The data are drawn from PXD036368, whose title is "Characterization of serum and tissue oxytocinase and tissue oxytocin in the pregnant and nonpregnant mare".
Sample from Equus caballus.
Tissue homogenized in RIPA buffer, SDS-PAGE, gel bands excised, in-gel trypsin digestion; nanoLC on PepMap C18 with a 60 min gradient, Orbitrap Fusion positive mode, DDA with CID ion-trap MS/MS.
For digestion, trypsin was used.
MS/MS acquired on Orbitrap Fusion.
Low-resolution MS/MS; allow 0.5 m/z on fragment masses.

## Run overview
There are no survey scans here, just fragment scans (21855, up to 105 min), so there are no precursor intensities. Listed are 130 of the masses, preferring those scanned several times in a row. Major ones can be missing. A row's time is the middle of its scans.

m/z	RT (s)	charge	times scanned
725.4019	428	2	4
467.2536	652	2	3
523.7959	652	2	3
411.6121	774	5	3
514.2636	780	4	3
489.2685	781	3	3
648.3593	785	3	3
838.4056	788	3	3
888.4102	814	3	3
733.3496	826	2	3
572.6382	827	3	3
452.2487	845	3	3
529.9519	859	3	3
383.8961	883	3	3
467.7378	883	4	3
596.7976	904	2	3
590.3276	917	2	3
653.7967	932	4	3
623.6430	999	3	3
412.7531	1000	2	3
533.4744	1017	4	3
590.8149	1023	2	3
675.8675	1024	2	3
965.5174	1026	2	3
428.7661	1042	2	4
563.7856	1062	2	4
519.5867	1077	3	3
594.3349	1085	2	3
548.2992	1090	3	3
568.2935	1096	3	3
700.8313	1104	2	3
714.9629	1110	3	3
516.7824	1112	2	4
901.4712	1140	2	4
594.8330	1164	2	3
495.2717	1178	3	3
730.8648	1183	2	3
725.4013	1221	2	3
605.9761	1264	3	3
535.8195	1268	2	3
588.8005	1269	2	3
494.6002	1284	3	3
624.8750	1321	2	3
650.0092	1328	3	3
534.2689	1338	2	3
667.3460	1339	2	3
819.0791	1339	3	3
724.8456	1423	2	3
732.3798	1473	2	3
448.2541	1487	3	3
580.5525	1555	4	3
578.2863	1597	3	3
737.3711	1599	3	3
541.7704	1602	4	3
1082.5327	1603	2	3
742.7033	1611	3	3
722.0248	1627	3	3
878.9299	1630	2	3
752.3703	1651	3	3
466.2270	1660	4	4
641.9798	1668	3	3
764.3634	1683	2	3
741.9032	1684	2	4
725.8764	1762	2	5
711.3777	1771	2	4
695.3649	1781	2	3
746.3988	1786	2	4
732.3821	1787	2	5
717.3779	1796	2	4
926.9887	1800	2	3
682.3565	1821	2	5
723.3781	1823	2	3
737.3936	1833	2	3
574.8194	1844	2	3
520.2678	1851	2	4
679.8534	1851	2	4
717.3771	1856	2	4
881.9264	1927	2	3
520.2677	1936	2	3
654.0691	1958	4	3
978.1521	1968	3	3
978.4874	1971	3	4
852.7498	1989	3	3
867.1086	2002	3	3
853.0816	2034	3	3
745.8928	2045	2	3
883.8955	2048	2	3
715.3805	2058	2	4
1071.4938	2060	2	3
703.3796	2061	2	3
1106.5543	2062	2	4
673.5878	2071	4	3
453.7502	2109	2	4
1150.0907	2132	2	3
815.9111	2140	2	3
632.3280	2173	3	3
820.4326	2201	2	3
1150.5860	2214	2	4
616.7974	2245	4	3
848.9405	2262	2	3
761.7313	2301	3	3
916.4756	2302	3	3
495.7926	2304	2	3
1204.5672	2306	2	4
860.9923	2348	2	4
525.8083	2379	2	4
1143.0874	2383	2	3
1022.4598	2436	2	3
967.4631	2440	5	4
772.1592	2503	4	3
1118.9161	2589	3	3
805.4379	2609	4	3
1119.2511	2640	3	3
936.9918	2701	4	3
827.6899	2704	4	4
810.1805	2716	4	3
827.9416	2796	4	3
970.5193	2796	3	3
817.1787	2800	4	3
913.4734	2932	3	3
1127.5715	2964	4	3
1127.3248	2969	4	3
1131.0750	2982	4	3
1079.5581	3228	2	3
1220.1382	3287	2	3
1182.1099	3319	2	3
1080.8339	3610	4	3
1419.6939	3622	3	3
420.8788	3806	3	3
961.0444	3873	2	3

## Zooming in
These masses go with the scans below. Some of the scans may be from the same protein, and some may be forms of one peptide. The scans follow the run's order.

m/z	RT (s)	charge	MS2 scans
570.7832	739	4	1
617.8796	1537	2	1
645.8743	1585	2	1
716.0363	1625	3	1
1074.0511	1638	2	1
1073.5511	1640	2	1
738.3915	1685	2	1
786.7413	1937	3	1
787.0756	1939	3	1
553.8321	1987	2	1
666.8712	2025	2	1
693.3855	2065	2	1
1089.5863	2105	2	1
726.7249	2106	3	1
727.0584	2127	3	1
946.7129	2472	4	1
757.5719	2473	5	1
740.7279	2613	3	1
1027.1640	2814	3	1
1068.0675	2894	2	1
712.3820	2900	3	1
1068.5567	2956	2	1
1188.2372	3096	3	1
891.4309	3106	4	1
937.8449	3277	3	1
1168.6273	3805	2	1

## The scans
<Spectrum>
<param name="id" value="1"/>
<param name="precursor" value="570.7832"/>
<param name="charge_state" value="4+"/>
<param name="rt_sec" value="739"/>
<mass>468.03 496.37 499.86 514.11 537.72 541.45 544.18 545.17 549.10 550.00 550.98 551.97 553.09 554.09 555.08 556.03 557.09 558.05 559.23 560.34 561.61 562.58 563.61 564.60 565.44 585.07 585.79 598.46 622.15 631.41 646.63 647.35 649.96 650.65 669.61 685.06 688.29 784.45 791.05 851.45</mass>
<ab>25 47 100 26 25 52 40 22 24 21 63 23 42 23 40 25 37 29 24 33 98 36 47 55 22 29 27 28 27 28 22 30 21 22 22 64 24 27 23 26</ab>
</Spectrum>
Peak annotations:
631.41,y(7)
851.45,y(9)
499.86,y(15)^3
541.45,b(5)
784.45,b(7)
669.61,b(6) or b(19)^3
Possible peptides:
* SSRPIQDSHGNLHGYVAEGGAK	90%
Protein: Aldehyde dehydrogenase family 16 member A1 (ALDH16A1, A0A9L0TI87)

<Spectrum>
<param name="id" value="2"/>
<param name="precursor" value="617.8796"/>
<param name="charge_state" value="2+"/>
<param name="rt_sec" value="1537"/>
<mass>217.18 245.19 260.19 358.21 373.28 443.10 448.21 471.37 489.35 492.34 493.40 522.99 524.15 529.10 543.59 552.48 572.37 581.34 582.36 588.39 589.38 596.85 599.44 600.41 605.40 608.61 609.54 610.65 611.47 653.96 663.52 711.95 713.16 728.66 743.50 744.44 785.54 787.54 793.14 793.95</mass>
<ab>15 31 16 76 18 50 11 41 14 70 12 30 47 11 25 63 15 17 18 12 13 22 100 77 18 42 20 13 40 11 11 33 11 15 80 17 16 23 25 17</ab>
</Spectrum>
Peak annotations:
260.19,y(2)
448.21,y(4)
743.50,y(7)
492.34,b(4)
589.38,b(5)
787.54,b(7)
552.48,b(10)^2
572.37,b(5)-NH3
608.61,parent-H2O^2
493.40,b(4) M+1
744.44,y(7) M+1
Possible peptides:
* KHLIPVVTSQL	99%
Protein: Bile acid-CoA:amino acid N-acyltransferase (BAAT, F7CVD9)

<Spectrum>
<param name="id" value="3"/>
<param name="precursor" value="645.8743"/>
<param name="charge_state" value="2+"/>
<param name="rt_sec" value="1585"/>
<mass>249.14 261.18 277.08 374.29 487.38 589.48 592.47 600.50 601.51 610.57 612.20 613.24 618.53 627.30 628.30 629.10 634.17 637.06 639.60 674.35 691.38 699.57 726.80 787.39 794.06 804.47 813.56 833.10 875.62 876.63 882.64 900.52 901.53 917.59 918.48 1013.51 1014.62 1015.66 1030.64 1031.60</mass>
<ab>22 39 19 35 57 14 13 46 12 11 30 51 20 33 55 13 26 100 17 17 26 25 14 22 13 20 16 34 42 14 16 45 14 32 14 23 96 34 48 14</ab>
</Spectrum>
Peak annotations:
261.18,y(2)
374.29,y(3)
487.38,y(4)
600.50,y(5)
699.57,y(6)
813.56,y(7)
900.52,y(8)
1014.62,y(9)
589.48,y(10)^2
277.08,b(2)
691.38,b(6)
804.47,b(7)
917.59,b(8)
1030.64,b(9)
882.64,y(8)-H2O
674.35,b(6)-NH3
787.39,b(7)-NH3
1013.51,b(9)-NH3
249.14,a(2)
637.06,parent-H2O^2
601.51,y(5) M+1
901.53,y(8) M+1
918.48,b(8) M+1
1015.66,y(9) M+1
1031.60,b(9) M+1
Possible peptides:
* LYNSNVILINK	99%
Protein: Bile acid-CoA:amino acid N-acyltransferase (BAAT, F7CVD9)

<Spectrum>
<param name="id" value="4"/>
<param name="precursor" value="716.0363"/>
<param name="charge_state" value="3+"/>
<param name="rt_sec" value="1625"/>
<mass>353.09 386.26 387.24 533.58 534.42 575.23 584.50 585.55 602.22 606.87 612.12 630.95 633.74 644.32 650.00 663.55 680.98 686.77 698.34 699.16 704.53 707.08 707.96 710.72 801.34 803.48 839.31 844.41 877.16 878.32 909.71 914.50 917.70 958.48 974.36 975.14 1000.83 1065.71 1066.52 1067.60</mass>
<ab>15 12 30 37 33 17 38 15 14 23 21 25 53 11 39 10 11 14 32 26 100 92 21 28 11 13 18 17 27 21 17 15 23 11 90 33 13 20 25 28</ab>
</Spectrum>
Peak annotations:
575.23,y(5)
803.48,y(14)^2
877.16,y(15)^2
630.95,y(16)^3
974.36,y(17)^2
650.00,y(17)^3
801.34,b(7)
914.50,b(8)
1000.83,b(18)^2
Possible peptides:
* AQGHFLFIVGEEDKNINSK	90%
Protein: Bile acid-CoA:amino acid N-acyltransferase (BAAT, F7CVD9)

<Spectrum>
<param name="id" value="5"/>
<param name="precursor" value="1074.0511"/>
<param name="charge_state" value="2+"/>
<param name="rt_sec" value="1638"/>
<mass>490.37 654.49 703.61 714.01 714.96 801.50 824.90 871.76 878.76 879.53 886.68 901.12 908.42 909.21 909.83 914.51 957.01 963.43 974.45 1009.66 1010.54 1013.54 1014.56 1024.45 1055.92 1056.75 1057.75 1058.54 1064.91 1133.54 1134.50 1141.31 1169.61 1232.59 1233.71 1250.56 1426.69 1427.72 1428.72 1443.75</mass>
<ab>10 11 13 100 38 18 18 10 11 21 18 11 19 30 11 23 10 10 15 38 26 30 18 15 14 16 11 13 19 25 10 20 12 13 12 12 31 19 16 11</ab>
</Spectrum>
Peak annotations:
1133.54,y(10)
1232.59,y(11)
654.49,b(6)
801.50,b(7)
914.51,b(8)
1013.54,b(9)
1443.75,b(13)
957.01,b(17)^2
1058.54,y(9)-H2O
1426.69,b(13)-NH3
1014.56,b(9) M+1
1134.50,y(10) M+1
1233.71,y(11) M+1
1427.72,b(13)-NH3 M+1
Possible peptides:
* AQGHFLFIVGEEDKNINSK at M+1	90%
Protein: Bile acid-CoA:amino acid N-acyltransferase (BAAT, F7CVD9)

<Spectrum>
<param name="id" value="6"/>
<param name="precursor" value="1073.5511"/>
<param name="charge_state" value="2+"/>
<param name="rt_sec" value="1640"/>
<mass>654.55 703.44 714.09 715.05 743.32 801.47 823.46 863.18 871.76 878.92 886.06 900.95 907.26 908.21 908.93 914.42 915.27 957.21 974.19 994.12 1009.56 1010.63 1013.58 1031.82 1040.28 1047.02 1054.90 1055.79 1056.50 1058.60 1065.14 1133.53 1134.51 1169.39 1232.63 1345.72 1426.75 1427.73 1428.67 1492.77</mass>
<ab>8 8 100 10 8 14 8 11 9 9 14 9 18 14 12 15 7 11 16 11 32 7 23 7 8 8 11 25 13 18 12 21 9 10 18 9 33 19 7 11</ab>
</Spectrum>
Peak annotations:
703.44,y(6)
1133.53,y(10)
1232.63,y(11)
1345.72,y(12)
1492.77,y(13)
974.19,y(17)^2
914.42,b(8)
1013.58,b(9)
957.21,b(17)^2
1426.75,b(13)-NH3
801.47,b(7) or y(7)-NH3
915.27,b(8) M+1
1134.51,y(10) M+1
1427.73,b(13)-NH3 M+1
Possible peptides:
* AQGHFLFIVGEEDKNINSK	90%
Protein: Bile acid-CoA:amino acid N-acyltransferase (BAAT, F7CVD9)

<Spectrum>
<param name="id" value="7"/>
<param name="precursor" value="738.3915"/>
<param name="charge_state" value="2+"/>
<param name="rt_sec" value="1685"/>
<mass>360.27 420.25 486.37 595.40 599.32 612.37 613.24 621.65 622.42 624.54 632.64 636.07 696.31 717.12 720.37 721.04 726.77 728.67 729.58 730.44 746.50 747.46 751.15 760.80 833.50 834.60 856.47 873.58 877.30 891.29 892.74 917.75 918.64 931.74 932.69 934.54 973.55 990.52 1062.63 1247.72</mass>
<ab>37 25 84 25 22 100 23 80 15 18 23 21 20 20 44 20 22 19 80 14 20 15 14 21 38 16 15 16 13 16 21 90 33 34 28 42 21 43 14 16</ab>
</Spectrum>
Peak annotations:
486.37,y(4)
599.32,y(5)
746.50,y(6)
833.50,y(7)
934.54,y(8)
1062.63,y(9)
1247.72,y(11)
624.54,y(11)^2
877.30,b(8)
990.52,b(9)
973.55,b(9)-NH3
729.58,parent-H2O^2
834.60,y(7) M+1
Possible peptides:
* VEANQTSFLPIEK	99%
Protein: Bile acid-CoA:amino acid N-acyltransferase (BAAT, F7CVD9)

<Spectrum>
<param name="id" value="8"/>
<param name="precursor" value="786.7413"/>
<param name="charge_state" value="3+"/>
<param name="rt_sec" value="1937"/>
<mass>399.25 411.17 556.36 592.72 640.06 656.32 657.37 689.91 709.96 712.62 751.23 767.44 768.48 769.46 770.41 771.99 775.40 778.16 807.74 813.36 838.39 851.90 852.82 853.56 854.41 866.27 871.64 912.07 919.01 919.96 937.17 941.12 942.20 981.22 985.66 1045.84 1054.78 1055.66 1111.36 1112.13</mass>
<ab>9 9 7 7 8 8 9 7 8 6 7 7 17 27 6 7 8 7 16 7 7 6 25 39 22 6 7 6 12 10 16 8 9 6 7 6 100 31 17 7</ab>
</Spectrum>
Peak annotations:
851.90,y(15)^2
981.22,y(17)^2
1054.78,y(18)^2
656.32,b(5)
556.36,b(9)^2
937.17,b(16)^2
985.66,b(17)^2
657.37,b(17)^3
640.06,b(11)-H2O^2
1111.36,y(19)^2 or b(9)
Possible peptides:
* HIFEEARVEANQTSFLPIEK	90%
Protein: Bile acid-CoA:amino acid N-acyltransferase (BAAT, F7CVD9)

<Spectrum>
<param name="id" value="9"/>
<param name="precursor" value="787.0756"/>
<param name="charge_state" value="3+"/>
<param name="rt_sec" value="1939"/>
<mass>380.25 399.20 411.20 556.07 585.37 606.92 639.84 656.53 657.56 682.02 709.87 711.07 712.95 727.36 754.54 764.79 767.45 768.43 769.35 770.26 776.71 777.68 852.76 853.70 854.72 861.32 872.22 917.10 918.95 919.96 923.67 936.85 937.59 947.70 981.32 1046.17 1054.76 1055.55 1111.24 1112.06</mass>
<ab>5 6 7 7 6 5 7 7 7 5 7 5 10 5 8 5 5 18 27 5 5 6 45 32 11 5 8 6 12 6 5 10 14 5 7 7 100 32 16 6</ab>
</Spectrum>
Peak annotations:
1054.76,y(18)^2
1111.24,y(19)^2
727.36,b(6)
712.95,b(12)^2
936.85,b(16)^2
380.25,b(3)-H2O
Possible peptides:
* HIFEEARVEANQTSFLPIEK at M+1	65%
Protein: Bile acid-CoA:amino acid N-acyltransferase (BAAT, F7CVD9), if the peptide is right

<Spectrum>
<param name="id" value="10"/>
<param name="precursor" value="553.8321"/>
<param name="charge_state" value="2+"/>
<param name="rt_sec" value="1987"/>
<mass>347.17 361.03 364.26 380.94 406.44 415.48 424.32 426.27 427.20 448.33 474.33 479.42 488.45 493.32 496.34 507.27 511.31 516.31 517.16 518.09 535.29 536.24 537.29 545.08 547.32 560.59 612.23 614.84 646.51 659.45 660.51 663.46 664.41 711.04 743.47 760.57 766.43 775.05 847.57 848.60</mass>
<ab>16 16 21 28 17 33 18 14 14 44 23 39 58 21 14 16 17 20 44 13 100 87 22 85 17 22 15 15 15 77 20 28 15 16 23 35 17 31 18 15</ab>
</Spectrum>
Relative to scan 2, this peptide measures about 128.10 Da lighter. Shared peaks include that scan's y(4) and y(7). Moved by the same mass, divided by the ion's charge: that scan's b(4) to 364.26 (b(3) here), b(7) to 659.45 (b(6) here), b(10)^2 to 488.45 (b(9)^2 here).
Peak annotations:
347.17,y(3)
448.33,y(4)
547.32,y(5)
646.51,y(6)
743.47,y(7)
364.26,b(3)
659.45,b(6)
760.57,b(7)
847.57,b(8)
488.45,b(9)^2
545.08,parent-H2O^2
660.51,b(6) M+1
Possible peptides:
* HLIPVVTSQL	99%
Protein: Bile acid-CoA:amino acid N-acyltransferase (BAAT, F7CVD9)

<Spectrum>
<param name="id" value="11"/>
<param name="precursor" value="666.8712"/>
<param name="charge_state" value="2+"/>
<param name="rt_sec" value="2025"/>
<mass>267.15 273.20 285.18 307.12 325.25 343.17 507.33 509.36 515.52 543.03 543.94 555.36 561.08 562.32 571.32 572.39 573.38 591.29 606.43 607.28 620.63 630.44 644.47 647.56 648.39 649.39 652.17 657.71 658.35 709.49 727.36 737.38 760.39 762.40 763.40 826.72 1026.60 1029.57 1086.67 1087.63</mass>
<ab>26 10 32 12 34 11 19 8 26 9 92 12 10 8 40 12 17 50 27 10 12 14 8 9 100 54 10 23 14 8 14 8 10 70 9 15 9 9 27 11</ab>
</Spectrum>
Peak annotations:
307.12,y(2)
507.33,y(4)
606.43,y(5)
762.40,y(7)
1029.57,y(10)
515.52,y(10)^2
1086.67,y(11)
543.94,y(11)^2
571.32,b(6)
727.36,b(8)
1026.60,b(11)
709.49,b(8)-H2O
657.71,parent-H2O^2
572.39,b(6) M+1
607.28,y(5) M+1
763.40,y(7) M+1
1087.63,y(11) M+1
Possible peptides:
* VFGPGIGVVSIC[Carbamidomethyl]K	99%
Protein: Bile acid-CoA:amino acid N-acyltransferase (BAAT, F7CVD9)

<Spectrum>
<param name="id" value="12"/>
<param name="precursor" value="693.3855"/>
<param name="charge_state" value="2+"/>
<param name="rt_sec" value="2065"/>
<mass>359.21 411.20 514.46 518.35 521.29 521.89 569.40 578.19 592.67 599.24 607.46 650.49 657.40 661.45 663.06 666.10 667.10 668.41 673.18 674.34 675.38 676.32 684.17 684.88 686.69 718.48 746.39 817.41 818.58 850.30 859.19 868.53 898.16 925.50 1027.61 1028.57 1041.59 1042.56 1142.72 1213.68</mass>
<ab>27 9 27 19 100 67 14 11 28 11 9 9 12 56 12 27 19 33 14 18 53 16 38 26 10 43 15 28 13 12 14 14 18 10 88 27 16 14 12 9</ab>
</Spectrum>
Peak annotations:
518.35,y(4)
718.48,y(6)
817.41,y(7)
1027.61,y(9)
514.46,y(9)^2
1142.72,y(10)
1213.68,y(11)
607.46,y(11)^2
359.21,b(4)
569.40,b(6)
668.41,b(7)
868.53,b(9)
650.49,b(7)-H2O
684.17,parent-H2O^2
818.58,y(7) M+1
1028.57,y(9) M+1
Possible peptides:
* ATADPIVSLTLER	99%
Protein: Bile acid-CoA:amino acid N-acyltransferase (BAAT, F7CVD9)

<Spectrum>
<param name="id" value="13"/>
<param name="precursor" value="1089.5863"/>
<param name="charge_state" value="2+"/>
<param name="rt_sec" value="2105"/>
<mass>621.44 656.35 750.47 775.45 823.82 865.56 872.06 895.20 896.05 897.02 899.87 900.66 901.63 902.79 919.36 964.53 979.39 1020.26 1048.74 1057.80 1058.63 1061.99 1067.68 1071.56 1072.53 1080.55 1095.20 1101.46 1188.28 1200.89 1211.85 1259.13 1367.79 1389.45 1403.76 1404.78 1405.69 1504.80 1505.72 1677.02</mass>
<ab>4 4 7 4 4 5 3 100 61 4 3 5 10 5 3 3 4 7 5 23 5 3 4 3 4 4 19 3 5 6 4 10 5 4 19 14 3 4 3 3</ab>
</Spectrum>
Peak annotations:
621.44,y(5)
750.47,y(6)
865.56,y(7)
964.53,y(8)
1403.76,y(13)
1504.80,y(14)
1677.02,y(16)
895.20,y(17)^2
775.45,b(7)
1101.46,b(11)
656.35,b(6)-H2O
1080.55,parent-H2O^2
1404.78,y(13) M+1
1505.72,y(14) M+1
Possible peptides:
* M[Oxidation]IQLTATPASALVDEPVHIR	99%
Protein: Bile acid-CoA:amino acid N-acyltransferase (BAAT, F7CVD9)

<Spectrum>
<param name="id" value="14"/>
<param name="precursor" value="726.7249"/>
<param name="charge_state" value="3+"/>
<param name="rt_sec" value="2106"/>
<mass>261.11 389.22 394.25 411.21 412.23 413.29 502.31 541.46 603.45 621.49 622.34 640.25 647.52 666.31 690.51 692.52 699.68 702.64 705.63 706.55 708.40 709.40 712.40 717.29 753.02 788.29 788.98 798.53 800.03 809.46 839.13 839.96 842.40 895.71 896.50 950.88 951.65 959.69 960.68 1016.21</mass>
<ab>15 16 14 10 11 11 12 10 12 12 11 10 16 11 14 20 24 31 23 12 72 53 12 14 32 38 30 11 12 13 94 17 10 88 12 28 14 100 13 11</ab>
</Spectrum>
Peak annotations:
621.49,y(5)
702.64,y(13)^2
753.02,y(14)^2
788.29,y(15)^2
839.13,y(16)^2
895.71,y(17)^2
959.69,y(18)^2
640.25,y(18)^3
1016.21,y(19)^2
261.11,b(2)
389.22,b(3)
502.31,b(4)
603.45,b(5) or y(5)-H2O
Possible peptides:
* M[Oxidation]IQLTATPASALVDEPVHIR	90%
Protein: Bile acid-CoA:amino acid N-acyltransferase (BAAT, F7CVD9)

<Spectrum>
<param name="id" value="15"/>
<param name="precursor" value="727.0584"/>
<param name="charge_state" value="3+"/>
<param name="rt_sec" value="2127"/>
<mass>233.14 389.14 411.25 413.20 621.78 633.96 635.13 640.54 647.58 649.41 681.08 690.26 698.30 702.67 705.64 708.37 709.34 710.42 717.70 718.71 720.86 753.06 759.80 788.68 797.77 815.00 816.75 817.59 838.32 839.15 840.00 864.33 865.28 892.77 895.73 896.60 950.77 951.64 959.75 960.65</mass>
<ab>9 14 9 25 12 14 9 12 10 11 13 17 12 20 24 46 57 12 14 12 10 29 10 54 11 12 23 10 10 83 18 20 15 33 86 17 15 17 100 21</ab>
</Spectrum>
Peak annotations:
702.67,y(13)^2
753.06,y(14)^2
788.68,y(15)^2
839.15,y(16)^2
895.73,y(17)^2
959.75,y(18)^2
389.14,b(3)
233.14,a(2)
720.86,parent-H2O^3
Possible peptides:
* M[Oxidation]IQLTATPASALVDEPVHIR at M+1	90%
Protein: Bile acid-CoA:amino acid N-acyltransferase (BAAT, F7CVD9)

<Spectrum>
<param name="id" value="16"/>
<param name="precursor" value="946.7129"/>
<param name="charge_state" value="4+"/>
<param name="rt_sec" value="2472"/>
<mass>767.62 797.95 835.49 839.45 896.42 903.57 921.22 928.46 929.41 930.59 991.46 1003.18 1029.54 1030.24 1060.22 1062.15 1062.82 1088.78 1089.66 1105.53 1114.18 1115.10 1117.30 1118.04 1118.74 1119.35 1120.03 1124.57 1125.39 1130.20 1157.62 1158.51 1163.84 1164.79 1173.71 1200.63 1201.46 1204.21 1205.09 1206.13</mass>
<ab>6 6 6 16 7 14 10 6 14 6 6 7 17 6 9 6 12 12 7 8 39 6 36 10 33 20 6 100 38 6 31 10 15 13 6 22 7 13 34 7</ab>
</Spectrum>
Peak annotations:
921.22,y(16)^2
1060.22,y(18)^2
1088.78,y(19)^2
1117.30,y(20)^2
1173.71,y(21)^2
1029.54,y(28)^3
1105.53,y(30)^3
1124.57,y(31)^3
1157.62,y(32)^3
1200.63,y(33)^3
Possible peptides:
* ANEVGEVDLEHASSLGGDYVGVHPM[Oxidation]GLFWSLKPEK	85%
Protein: Bile acid-CoA:amino acid N-acyltransferase (BAAT, F7CVD9)

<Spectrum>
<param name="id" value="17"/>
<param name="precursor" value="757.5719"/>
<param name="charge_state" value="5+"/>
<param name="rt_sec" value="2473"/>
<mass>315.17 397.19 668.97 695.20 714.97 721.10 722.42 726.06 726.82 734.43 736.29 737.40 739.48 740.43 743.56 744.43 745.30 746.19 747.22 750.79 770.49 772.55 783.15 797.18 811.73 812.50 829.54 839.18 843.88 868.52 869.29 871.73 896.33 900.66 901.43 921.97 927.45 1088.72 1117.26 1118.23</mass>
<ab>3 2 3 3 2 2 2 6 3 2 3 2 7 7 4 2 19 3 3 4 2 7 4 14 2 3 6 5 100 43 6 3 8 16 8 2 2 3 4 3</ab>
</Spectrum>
Peak annotations:
1088.72,y(19)^2
1117.26,y(20)^2
745.30,y(20)^3
315.17,b(3)
927.45,b(9)
397.19,b(4)-NH3
797.18,b(8)-NH3
Possible peptides:
* ANEVGEVDLEHASSLGGDYVGVHPM[Oxidation]GLFWSLKPEK	60%
Protein: Bile acid-CoA:amino acid N-acyltransferase (BAAT, F7CVD9), if the peptide is right

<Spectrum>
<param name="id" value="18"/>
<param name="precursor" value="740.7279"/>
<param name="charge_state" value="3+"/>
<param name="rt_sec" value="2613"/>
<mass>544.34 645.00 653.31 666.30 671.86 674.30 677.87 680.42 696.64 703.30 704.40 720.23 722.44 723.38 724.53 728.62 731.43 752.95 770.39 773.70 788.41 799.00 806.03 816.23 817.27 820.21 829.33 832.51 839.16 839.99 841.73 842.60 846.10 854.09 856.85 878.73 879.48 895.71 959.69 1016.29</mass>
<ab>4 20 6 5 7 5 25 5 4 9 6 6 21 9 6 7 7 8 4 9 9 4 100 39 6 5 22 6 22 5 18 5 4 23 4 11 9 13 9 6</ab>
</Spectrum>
Against scan 14, the neutral mass is about 42.01 Da heavier. The peaks in common include scan 14's y(14)^2, y(15)^2, y(16)^2, y(17)^2, y(18)^2 and y(19)^2. Shifted by that mass: scan 14's b(4) to 544.34.
Peak annotations:
752.95,y(14)^2
788.41,y(15)^2
839.16,y(16)^2
895.71,y(17)^2
959.69,y(18)^2
1016.29,y(19)^2
677.87,y(19)^3
544.34,b(4)
Possible peptides:
* [Acetyl]-M[Oxidation]IQLTATPASALVDEPVHIR	90%
Protein: Bile acid-CoA:amino acid N-acyltransferase (BAAT, F7CVD9)

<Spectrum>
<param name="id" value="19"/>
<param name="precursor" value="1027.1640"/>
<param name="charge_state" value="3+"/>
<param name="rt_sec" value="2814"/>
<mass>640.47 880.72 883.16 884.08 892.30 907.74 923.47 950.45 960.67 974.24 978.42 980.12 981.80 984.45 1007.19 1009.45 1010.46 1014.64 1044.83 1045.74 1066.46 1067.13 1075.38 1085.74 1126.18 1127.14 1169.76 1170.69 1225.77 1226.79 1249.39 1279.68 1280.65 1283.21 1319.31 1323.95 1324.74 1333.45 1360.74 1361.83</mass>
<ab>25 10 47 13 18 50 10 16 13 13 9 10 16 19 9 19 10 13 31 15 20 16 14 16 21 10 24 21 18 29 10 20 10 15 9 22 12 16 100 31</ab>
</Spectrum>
Peak annotations:
1279.68,y(11)
640.47,y(11)^2
1044.83,y(19)^2
1126.18,y(20)^2
1169.76,y(21)^2
1333.45,y(24)^2
1280.65,y(11) M+1
Possible peptides:
* NNWTLLSYPGAGHLIYPPYSPLC[Carbamidomethyl]C[Carbamidomethyl]ASK	90%
Protein: Bile acid-CoA:amino acid N-acyltransferase (BAAT, F7CVD9)

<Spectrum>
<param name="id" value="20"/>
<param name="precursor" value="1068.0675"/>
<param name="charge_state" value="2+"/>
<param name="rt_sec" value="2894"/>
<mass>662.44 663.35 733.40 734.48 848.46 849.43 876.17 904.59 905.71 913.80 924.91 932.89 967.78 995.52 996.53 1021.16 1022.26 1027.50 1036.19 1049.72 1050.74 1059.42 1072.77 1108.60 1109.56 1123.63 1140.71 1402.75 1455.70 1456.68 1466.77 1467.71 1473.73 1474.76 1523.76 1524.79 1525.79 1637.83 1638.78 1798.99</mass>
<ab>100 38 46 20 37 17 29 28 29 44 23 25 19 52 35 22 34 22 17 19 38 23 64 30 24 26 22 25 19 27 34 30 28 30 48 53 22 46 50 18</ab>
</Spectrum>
Peak annotations:
662.44,y(5)
733.40,y(6)
848.46,y(7)
995.52,y(8)
1108.60,y(9)
1466.77,y(12)
1523.76,y(13)
1637.83,y(14)
876.17,y(15)^2
1027.50,b(10)
1140.71,b(11)
1402.75,b(13)
1473.73,b(14)
1123.63,b(11)-NH3
1455.70,b(14)-H2O
1456.68,b(14)-NH3
1059.42,parent-H2O^2
663.35,y(5) M+1
734.48,y(6) M+1
849.43,y(7) M+1
996.53,y(8) M+1
1109.56,y(9) M+1
1467.71,y(12) M+1
1474.76,b(14) M+1
1524.79,y(13) M+1
1638.78,y(14) M+1
Possible peptides:
* ATVLINGPNFIFDAPQVYR	99%
Protein: Bile acid-CoA:amino acid N-acyltransferase (BAAT, F7CVD9)

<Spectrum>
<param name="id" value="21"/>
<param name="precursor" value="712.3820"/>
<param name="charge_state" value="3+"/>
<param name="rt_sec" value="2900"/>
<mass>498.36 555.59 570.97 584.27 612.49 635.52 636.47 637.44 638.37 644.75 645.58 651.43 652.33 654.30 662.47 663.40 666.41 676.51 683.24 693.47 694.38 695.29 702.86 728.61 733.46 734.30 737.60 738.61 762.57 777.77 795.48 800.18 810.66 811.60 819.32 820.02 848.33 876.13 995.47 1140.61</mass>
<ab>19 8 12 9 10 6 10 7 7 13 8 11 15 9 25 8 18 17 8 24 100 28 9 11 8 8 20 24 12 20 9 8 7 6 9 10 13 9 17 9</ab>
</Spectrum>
The same neutral mass as scan 20, in a different charge state and at about the same time. Shared peaks include scan 20's b(11), y(5), y(6), y(7), y(8) and y(15)^2.
Peak annotations:
662.47,y(5)
733.46,y(6)
848.33,y(7)
995.47,y(8)
762.57,y(13)^2
819.32,y(14)^2
876.13,y(15)^2
498.36,b(5)
612.49,b(6)
1140.61,b(11)
570.97,b(11)^2
644.75,b(12)^2
737.60,b(14)^2
810.66,y(14)-H2O^2
651.43,b(7)-H2O
652.33,b(7)-NH3
635.52,b(12)-H2O^2
728.61,b(14)-H2O^2
663.40,y(5) M+1
Possible peptides:
* ATVLINGPNFIFDAPQVYR	90%
Protein: Bile acid-CoA:amino acid N-acyltransferase (BAAT, F7CVD9)

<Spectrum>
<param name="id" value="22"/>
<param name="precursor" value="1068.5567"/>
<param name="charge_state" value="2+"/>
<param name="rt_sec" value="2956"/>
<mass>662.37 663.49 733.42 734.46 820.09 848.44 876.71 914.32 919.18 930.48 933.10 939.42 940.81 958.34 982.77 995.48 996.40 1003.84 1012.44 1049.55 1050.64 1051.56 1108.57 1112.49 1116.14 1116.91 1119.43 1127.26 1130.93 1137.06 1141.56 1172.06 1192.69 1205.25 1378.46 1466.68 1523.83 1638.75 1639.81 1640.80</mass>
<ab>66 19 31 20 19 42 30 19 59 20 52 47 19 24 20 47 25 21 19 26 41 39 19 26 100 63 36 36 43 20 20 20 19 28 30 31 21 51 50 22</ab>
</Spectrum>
Compared with scan 21, the neutral mass is about 0.97 Da heavier. Recurring here: that scan's y(5), y(6), y(7) and y(8).
Peak annotations:
662.37,y(5)
733.42,y(6)
848.44,y(7)
995.48,y(8)
1108.57,y(9)
1466.68,y(12)
1523.83,y(13)
1638.75,y(14)
820.09,y(14)^2
876.71,y(15)^2
933.10,y(16)^2
982.77,y(17)^2
1141.56,b(11)
663.49,y(5) M+1
996.40,y(8) M+1
1639.81,y(14) M+1
Possible peptides:
* ATVLIN[Deamidated]GPNFIFDAPQVYR	95%
Protein: Bile acid-CoA:amino acid N-acyltransferase (BAAT, F7CVD9)

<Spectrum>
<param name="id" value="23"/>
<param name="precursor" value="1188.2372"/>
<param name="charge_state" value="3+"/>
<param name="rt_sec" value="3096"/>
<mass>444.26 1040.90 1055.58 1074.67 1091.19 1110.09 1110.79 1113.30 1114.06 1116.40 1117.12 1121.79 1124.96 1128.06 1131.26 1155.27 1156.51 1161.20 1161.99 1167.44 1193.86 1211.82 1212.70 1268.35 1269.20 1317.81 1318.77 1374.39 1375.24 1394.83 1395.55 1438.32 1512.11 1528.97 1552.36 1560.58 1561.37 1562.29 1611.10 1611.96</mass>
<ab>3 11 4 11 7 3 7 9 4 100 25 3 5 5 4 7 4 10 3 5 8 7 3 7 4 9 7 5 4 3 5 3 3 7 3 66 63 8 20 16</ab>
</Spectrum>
Peak annotations:
1055.58,y(17)^2
1091.19,y(18)^2
1155.27,y(19)^2
1211.82,y(20)^2
1268.35,y(21)^2
1317.81,y(22)^2
1374.39,y(23)^2
1438.32,y(24)^2
1560.58,y(26)^2
1040.90,y(26)^3
1611.10,y(27)^2
1074.67,y(27)^3
444.26,b(5)
1116.40,b(21)^2
Possible peptides:
* ATGLTPFQIVLLQASLEDEM[Oxidation]GNM[Oxidation]FHSQAYYR	90%
Protein: Bile acid-CoA:amino acid N-acyltransferase (BAAT, F7CVD9)

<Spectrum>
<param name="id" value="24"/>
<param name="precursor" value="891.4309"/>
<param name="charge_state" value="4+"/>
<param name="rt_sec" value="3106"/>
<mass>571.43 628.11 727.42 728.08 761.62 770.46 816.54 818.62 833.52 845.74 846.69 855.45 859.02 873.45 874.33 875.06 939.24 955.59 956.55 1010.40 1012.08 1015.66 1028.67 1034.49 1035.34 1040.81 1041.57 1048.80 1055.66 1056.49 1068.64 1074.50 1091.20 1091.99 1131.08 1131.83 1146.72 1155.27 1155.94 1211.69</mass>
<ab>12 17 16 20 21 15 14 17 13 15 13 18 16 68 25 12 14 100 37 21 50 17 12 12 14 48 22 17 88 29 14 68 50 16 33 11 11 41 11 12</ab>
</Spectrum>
Same neutral mass as scan 23, at another charge and at about the same time. The peaks in common include scan 23's y(17)^2, y(18)^2, y(19)^2, y(20)^2, y(26)^3 and y(27)^3.
Peak annotations:
833.52,y(13)^2
955.59,y(15)^2
1012.08,y(16)^2
1055.66,y(17)^2
1091.20,y(18)^2
1155.27,y(19)^2
1211.69,y(20)^2
1040.81,y(26)^3
1074.50,y(27)^3
1131.08,y(29)^3
816.54,b(8)
1028.67,b(10)
818.62,b(16)-H2O^2
Possible peptides:
* ATGLTPFQIVLLQASLEDEM[Oxidation]GNM[Oxidation]FHSQAYYR	90%
Protein: Bile acid-CoA:amino acid N-acyltransferase (BAAT, F7CVD9)

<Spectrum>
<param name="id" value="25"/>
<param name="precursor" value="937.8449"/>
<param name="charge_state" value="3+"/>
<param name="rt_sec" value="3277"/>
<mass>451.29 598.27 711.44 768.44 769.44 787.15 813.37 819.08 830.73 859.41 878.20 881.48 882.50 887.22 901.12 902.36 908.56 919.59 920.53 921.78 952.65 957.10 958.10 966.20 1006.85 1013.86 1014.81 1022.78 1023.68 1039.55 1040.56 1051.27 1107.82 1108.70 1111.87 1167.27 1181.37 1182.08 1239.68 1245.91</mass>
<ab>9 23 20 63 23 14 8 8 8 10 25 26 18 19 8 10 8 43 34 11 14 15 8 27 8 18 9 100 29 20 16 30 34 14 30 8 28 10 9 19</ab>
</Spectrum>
Peak annotations:
451.29,y(3)
598.27,y(4)
711.44,y(5)
768.44,y(6)
881.48,y(7)
952.65,y(8)
1039.55,y(9)
1239.68,y(11)
1006.85,y(18)^2
1111.87,y(20)^2
787.15,b(14)^2
830.73,b(15)^2
887.22,b(16)^2
966.20,b(18)^2
1022.78,b(19)^2
1051.27,b(20)^2
1107.82,b(21)^2
1181.37,b(22)^2
1245.91,b(23)^2
878.20,b(16)-H2O^2
957.10,b(18)-H2O^2
769.44,y(6) M+1
882.50,y(7) M+1
1040.56,y(9) M+1
Possible peptides:
* GQIYQPLPHSPQLLSISALGLFEFR	99%
Protein: Bile acid-CoA:amino acid N-acyltransferase (BAAT, F7CVD9)

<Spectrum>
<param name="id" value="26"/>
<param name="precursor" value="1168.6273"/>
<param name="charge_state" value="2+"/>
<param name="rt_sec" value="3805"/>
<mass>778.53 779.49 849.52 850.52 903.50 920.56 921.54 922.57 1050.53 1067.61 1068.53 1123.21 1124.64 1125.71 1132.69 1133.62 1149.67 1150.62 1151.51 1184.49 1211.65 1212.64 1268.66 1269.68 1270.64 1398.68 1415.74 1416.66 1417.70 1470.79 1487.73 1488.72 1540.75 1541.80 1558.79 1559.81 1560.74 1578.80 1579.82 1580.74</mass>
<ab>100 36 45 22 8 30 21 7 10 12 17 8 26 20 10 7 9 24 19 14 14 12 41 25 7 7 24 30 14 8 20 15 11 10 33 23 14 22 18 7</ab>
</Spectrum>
Peak annotations:
778.53,y(6)
849.52,y(7)
920.56,y(8)
1067.61,y(9)
1124.64,y(10)
1211.65,y(11)
1268.66,y(12)
1415.74,y(13)
1578.80,y(14)
921.54,b(8)
1068.53,b(9)
1212.64,b(11)
1269.68,b(12)
1416.66,b(13)
1487.73,b(14)
1558.79,b(15)
1470.79,b(14)-NH3
1540.75,b(15)-H2O
1050.53,b(9)-H2O or y(9)-NH3
779.49,y(6) M+1
850.52,y(7) M+1
922.57,b(8) M+1
1125.71,y(10) M+1
1270.64,b(12) M+1
1417.70,b(13) M+1
1488.72,b(14) M+1
1541.80,b(15)-H2O M+1
1559.81,b(15) M+1
1579.82,y(14) M+1
Possible peptides:
* LLAVM[Oxidation]TLYFGSGFAAPFFIVR	90%
Protein: Cytochrome c oxidase subunit 7C, mitochondrial (A0A3Q2I0G5)

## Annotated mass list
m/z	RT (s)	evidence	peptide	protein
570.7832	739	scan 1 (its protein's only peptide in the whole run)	SSRPIQDSHGNLHGYVAEGGAK	ALDH16A1 (rests on one peptide)
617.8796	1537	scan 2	KHLIPVVTSQL	BAAT
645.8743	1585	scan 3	LYNSNVILINK	BAAT
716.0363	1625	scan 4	AQGHFLFIVGEEDKNINSK	BAAT
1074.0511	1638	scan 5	AQGHFLFIVGEEDKNINSK at M+1	BAAT
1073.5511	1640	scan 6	AQGHFLFIVGEEDKNINSK	BAAT
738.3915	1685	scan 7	VEANQTSFLPIEK	BAAT
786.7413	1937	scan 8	HIFEEARVEANQTSFLPIEK	BAAT
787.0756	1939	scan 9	HIFEEARVEANQTSFLPIEK at M+1 (uncertain)	BAAT, if the peptide is right
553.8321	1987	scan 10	HLIPVVTSQL	BAAT
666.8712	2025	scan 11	VFGPGIGVVSIC[Carbamidomethyl]K	BAAT
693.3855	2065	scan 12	ATADPIVSLTLER	BAAT
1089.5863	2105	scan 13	M[Oxidation]IQLTATPASALVDEPVHIR	BAAT
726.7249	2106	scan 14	M[Oxidation]IQLTATPASALVDEPVHIR	BAAT
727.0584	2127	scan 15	M[Oxidation]IQLTATPASALVDEPVHIR at M+1	BAAT
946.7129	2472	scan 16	ANEVGEVDLEHASSLGGDYVGVHPM[Oxidation]GLFWSLKPEK	BAAT
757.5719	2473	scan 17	ANEVGEVDLEHASSLGGDYVGVHPM[Oxidation]GLFWSLKPEK (uncertain)	BAAT, if the peptide is right
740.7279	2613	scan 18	[Acetyl]-M[Oxidation]IQLTATPASALVDEPVHIR	BAAT
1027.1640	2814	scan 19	NNWTLLSYPGAGHLIYPPYSPLC[Carbamidomethyl]C[Carbamidomethyl]ASK	BAAT
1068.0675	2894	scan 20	ATVLINGPNFIFDAPQVYR	BAAT
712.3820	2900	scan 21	ATVLINGPNFIFDAPQVYR	BAAT
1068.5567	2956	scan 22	ATVLIN[Deamidated]GPNFIFDAPQVYR	BAAT
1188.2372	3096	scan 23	ATGLTPFQIVLLQASLEDEM[Oxidation]GNM[Oxidation]FHSQAYYR	BAAT
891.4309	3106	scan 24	ATGLTPFQIVLLQASLEDEM[Oxidation]GNM[Oxidation]FHSQAYYR	BAAT
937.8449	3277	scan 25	GQIYQPLPHSPQLLSISALGLFEFR	BAAT
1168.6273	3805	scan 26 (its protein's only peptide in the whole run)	LLAVM[Oxidation]TLYFGSGFAAPFFIVR	Cytochrome c oxidase subunit 7C, mitochondrial (A0A3Q2I0G5) (rests on one peptide)

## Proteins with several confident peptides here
- Scans 2, 3, 4, 5, 6, 7, 8, 10, 11, 12, 13, 14, 15, 16, 18, 19, 20, 21, 22, 23, 24 and 25: 14 peptides of Bile acid-CoA:amino acid N-acyltransferase (BAAT, F7CVD9). These scans cover residues 49-134, 155-178, 272-284, 301-383, 399-425 and 459-469 of its 469 residues. Scans 9 and 17 may belong here too.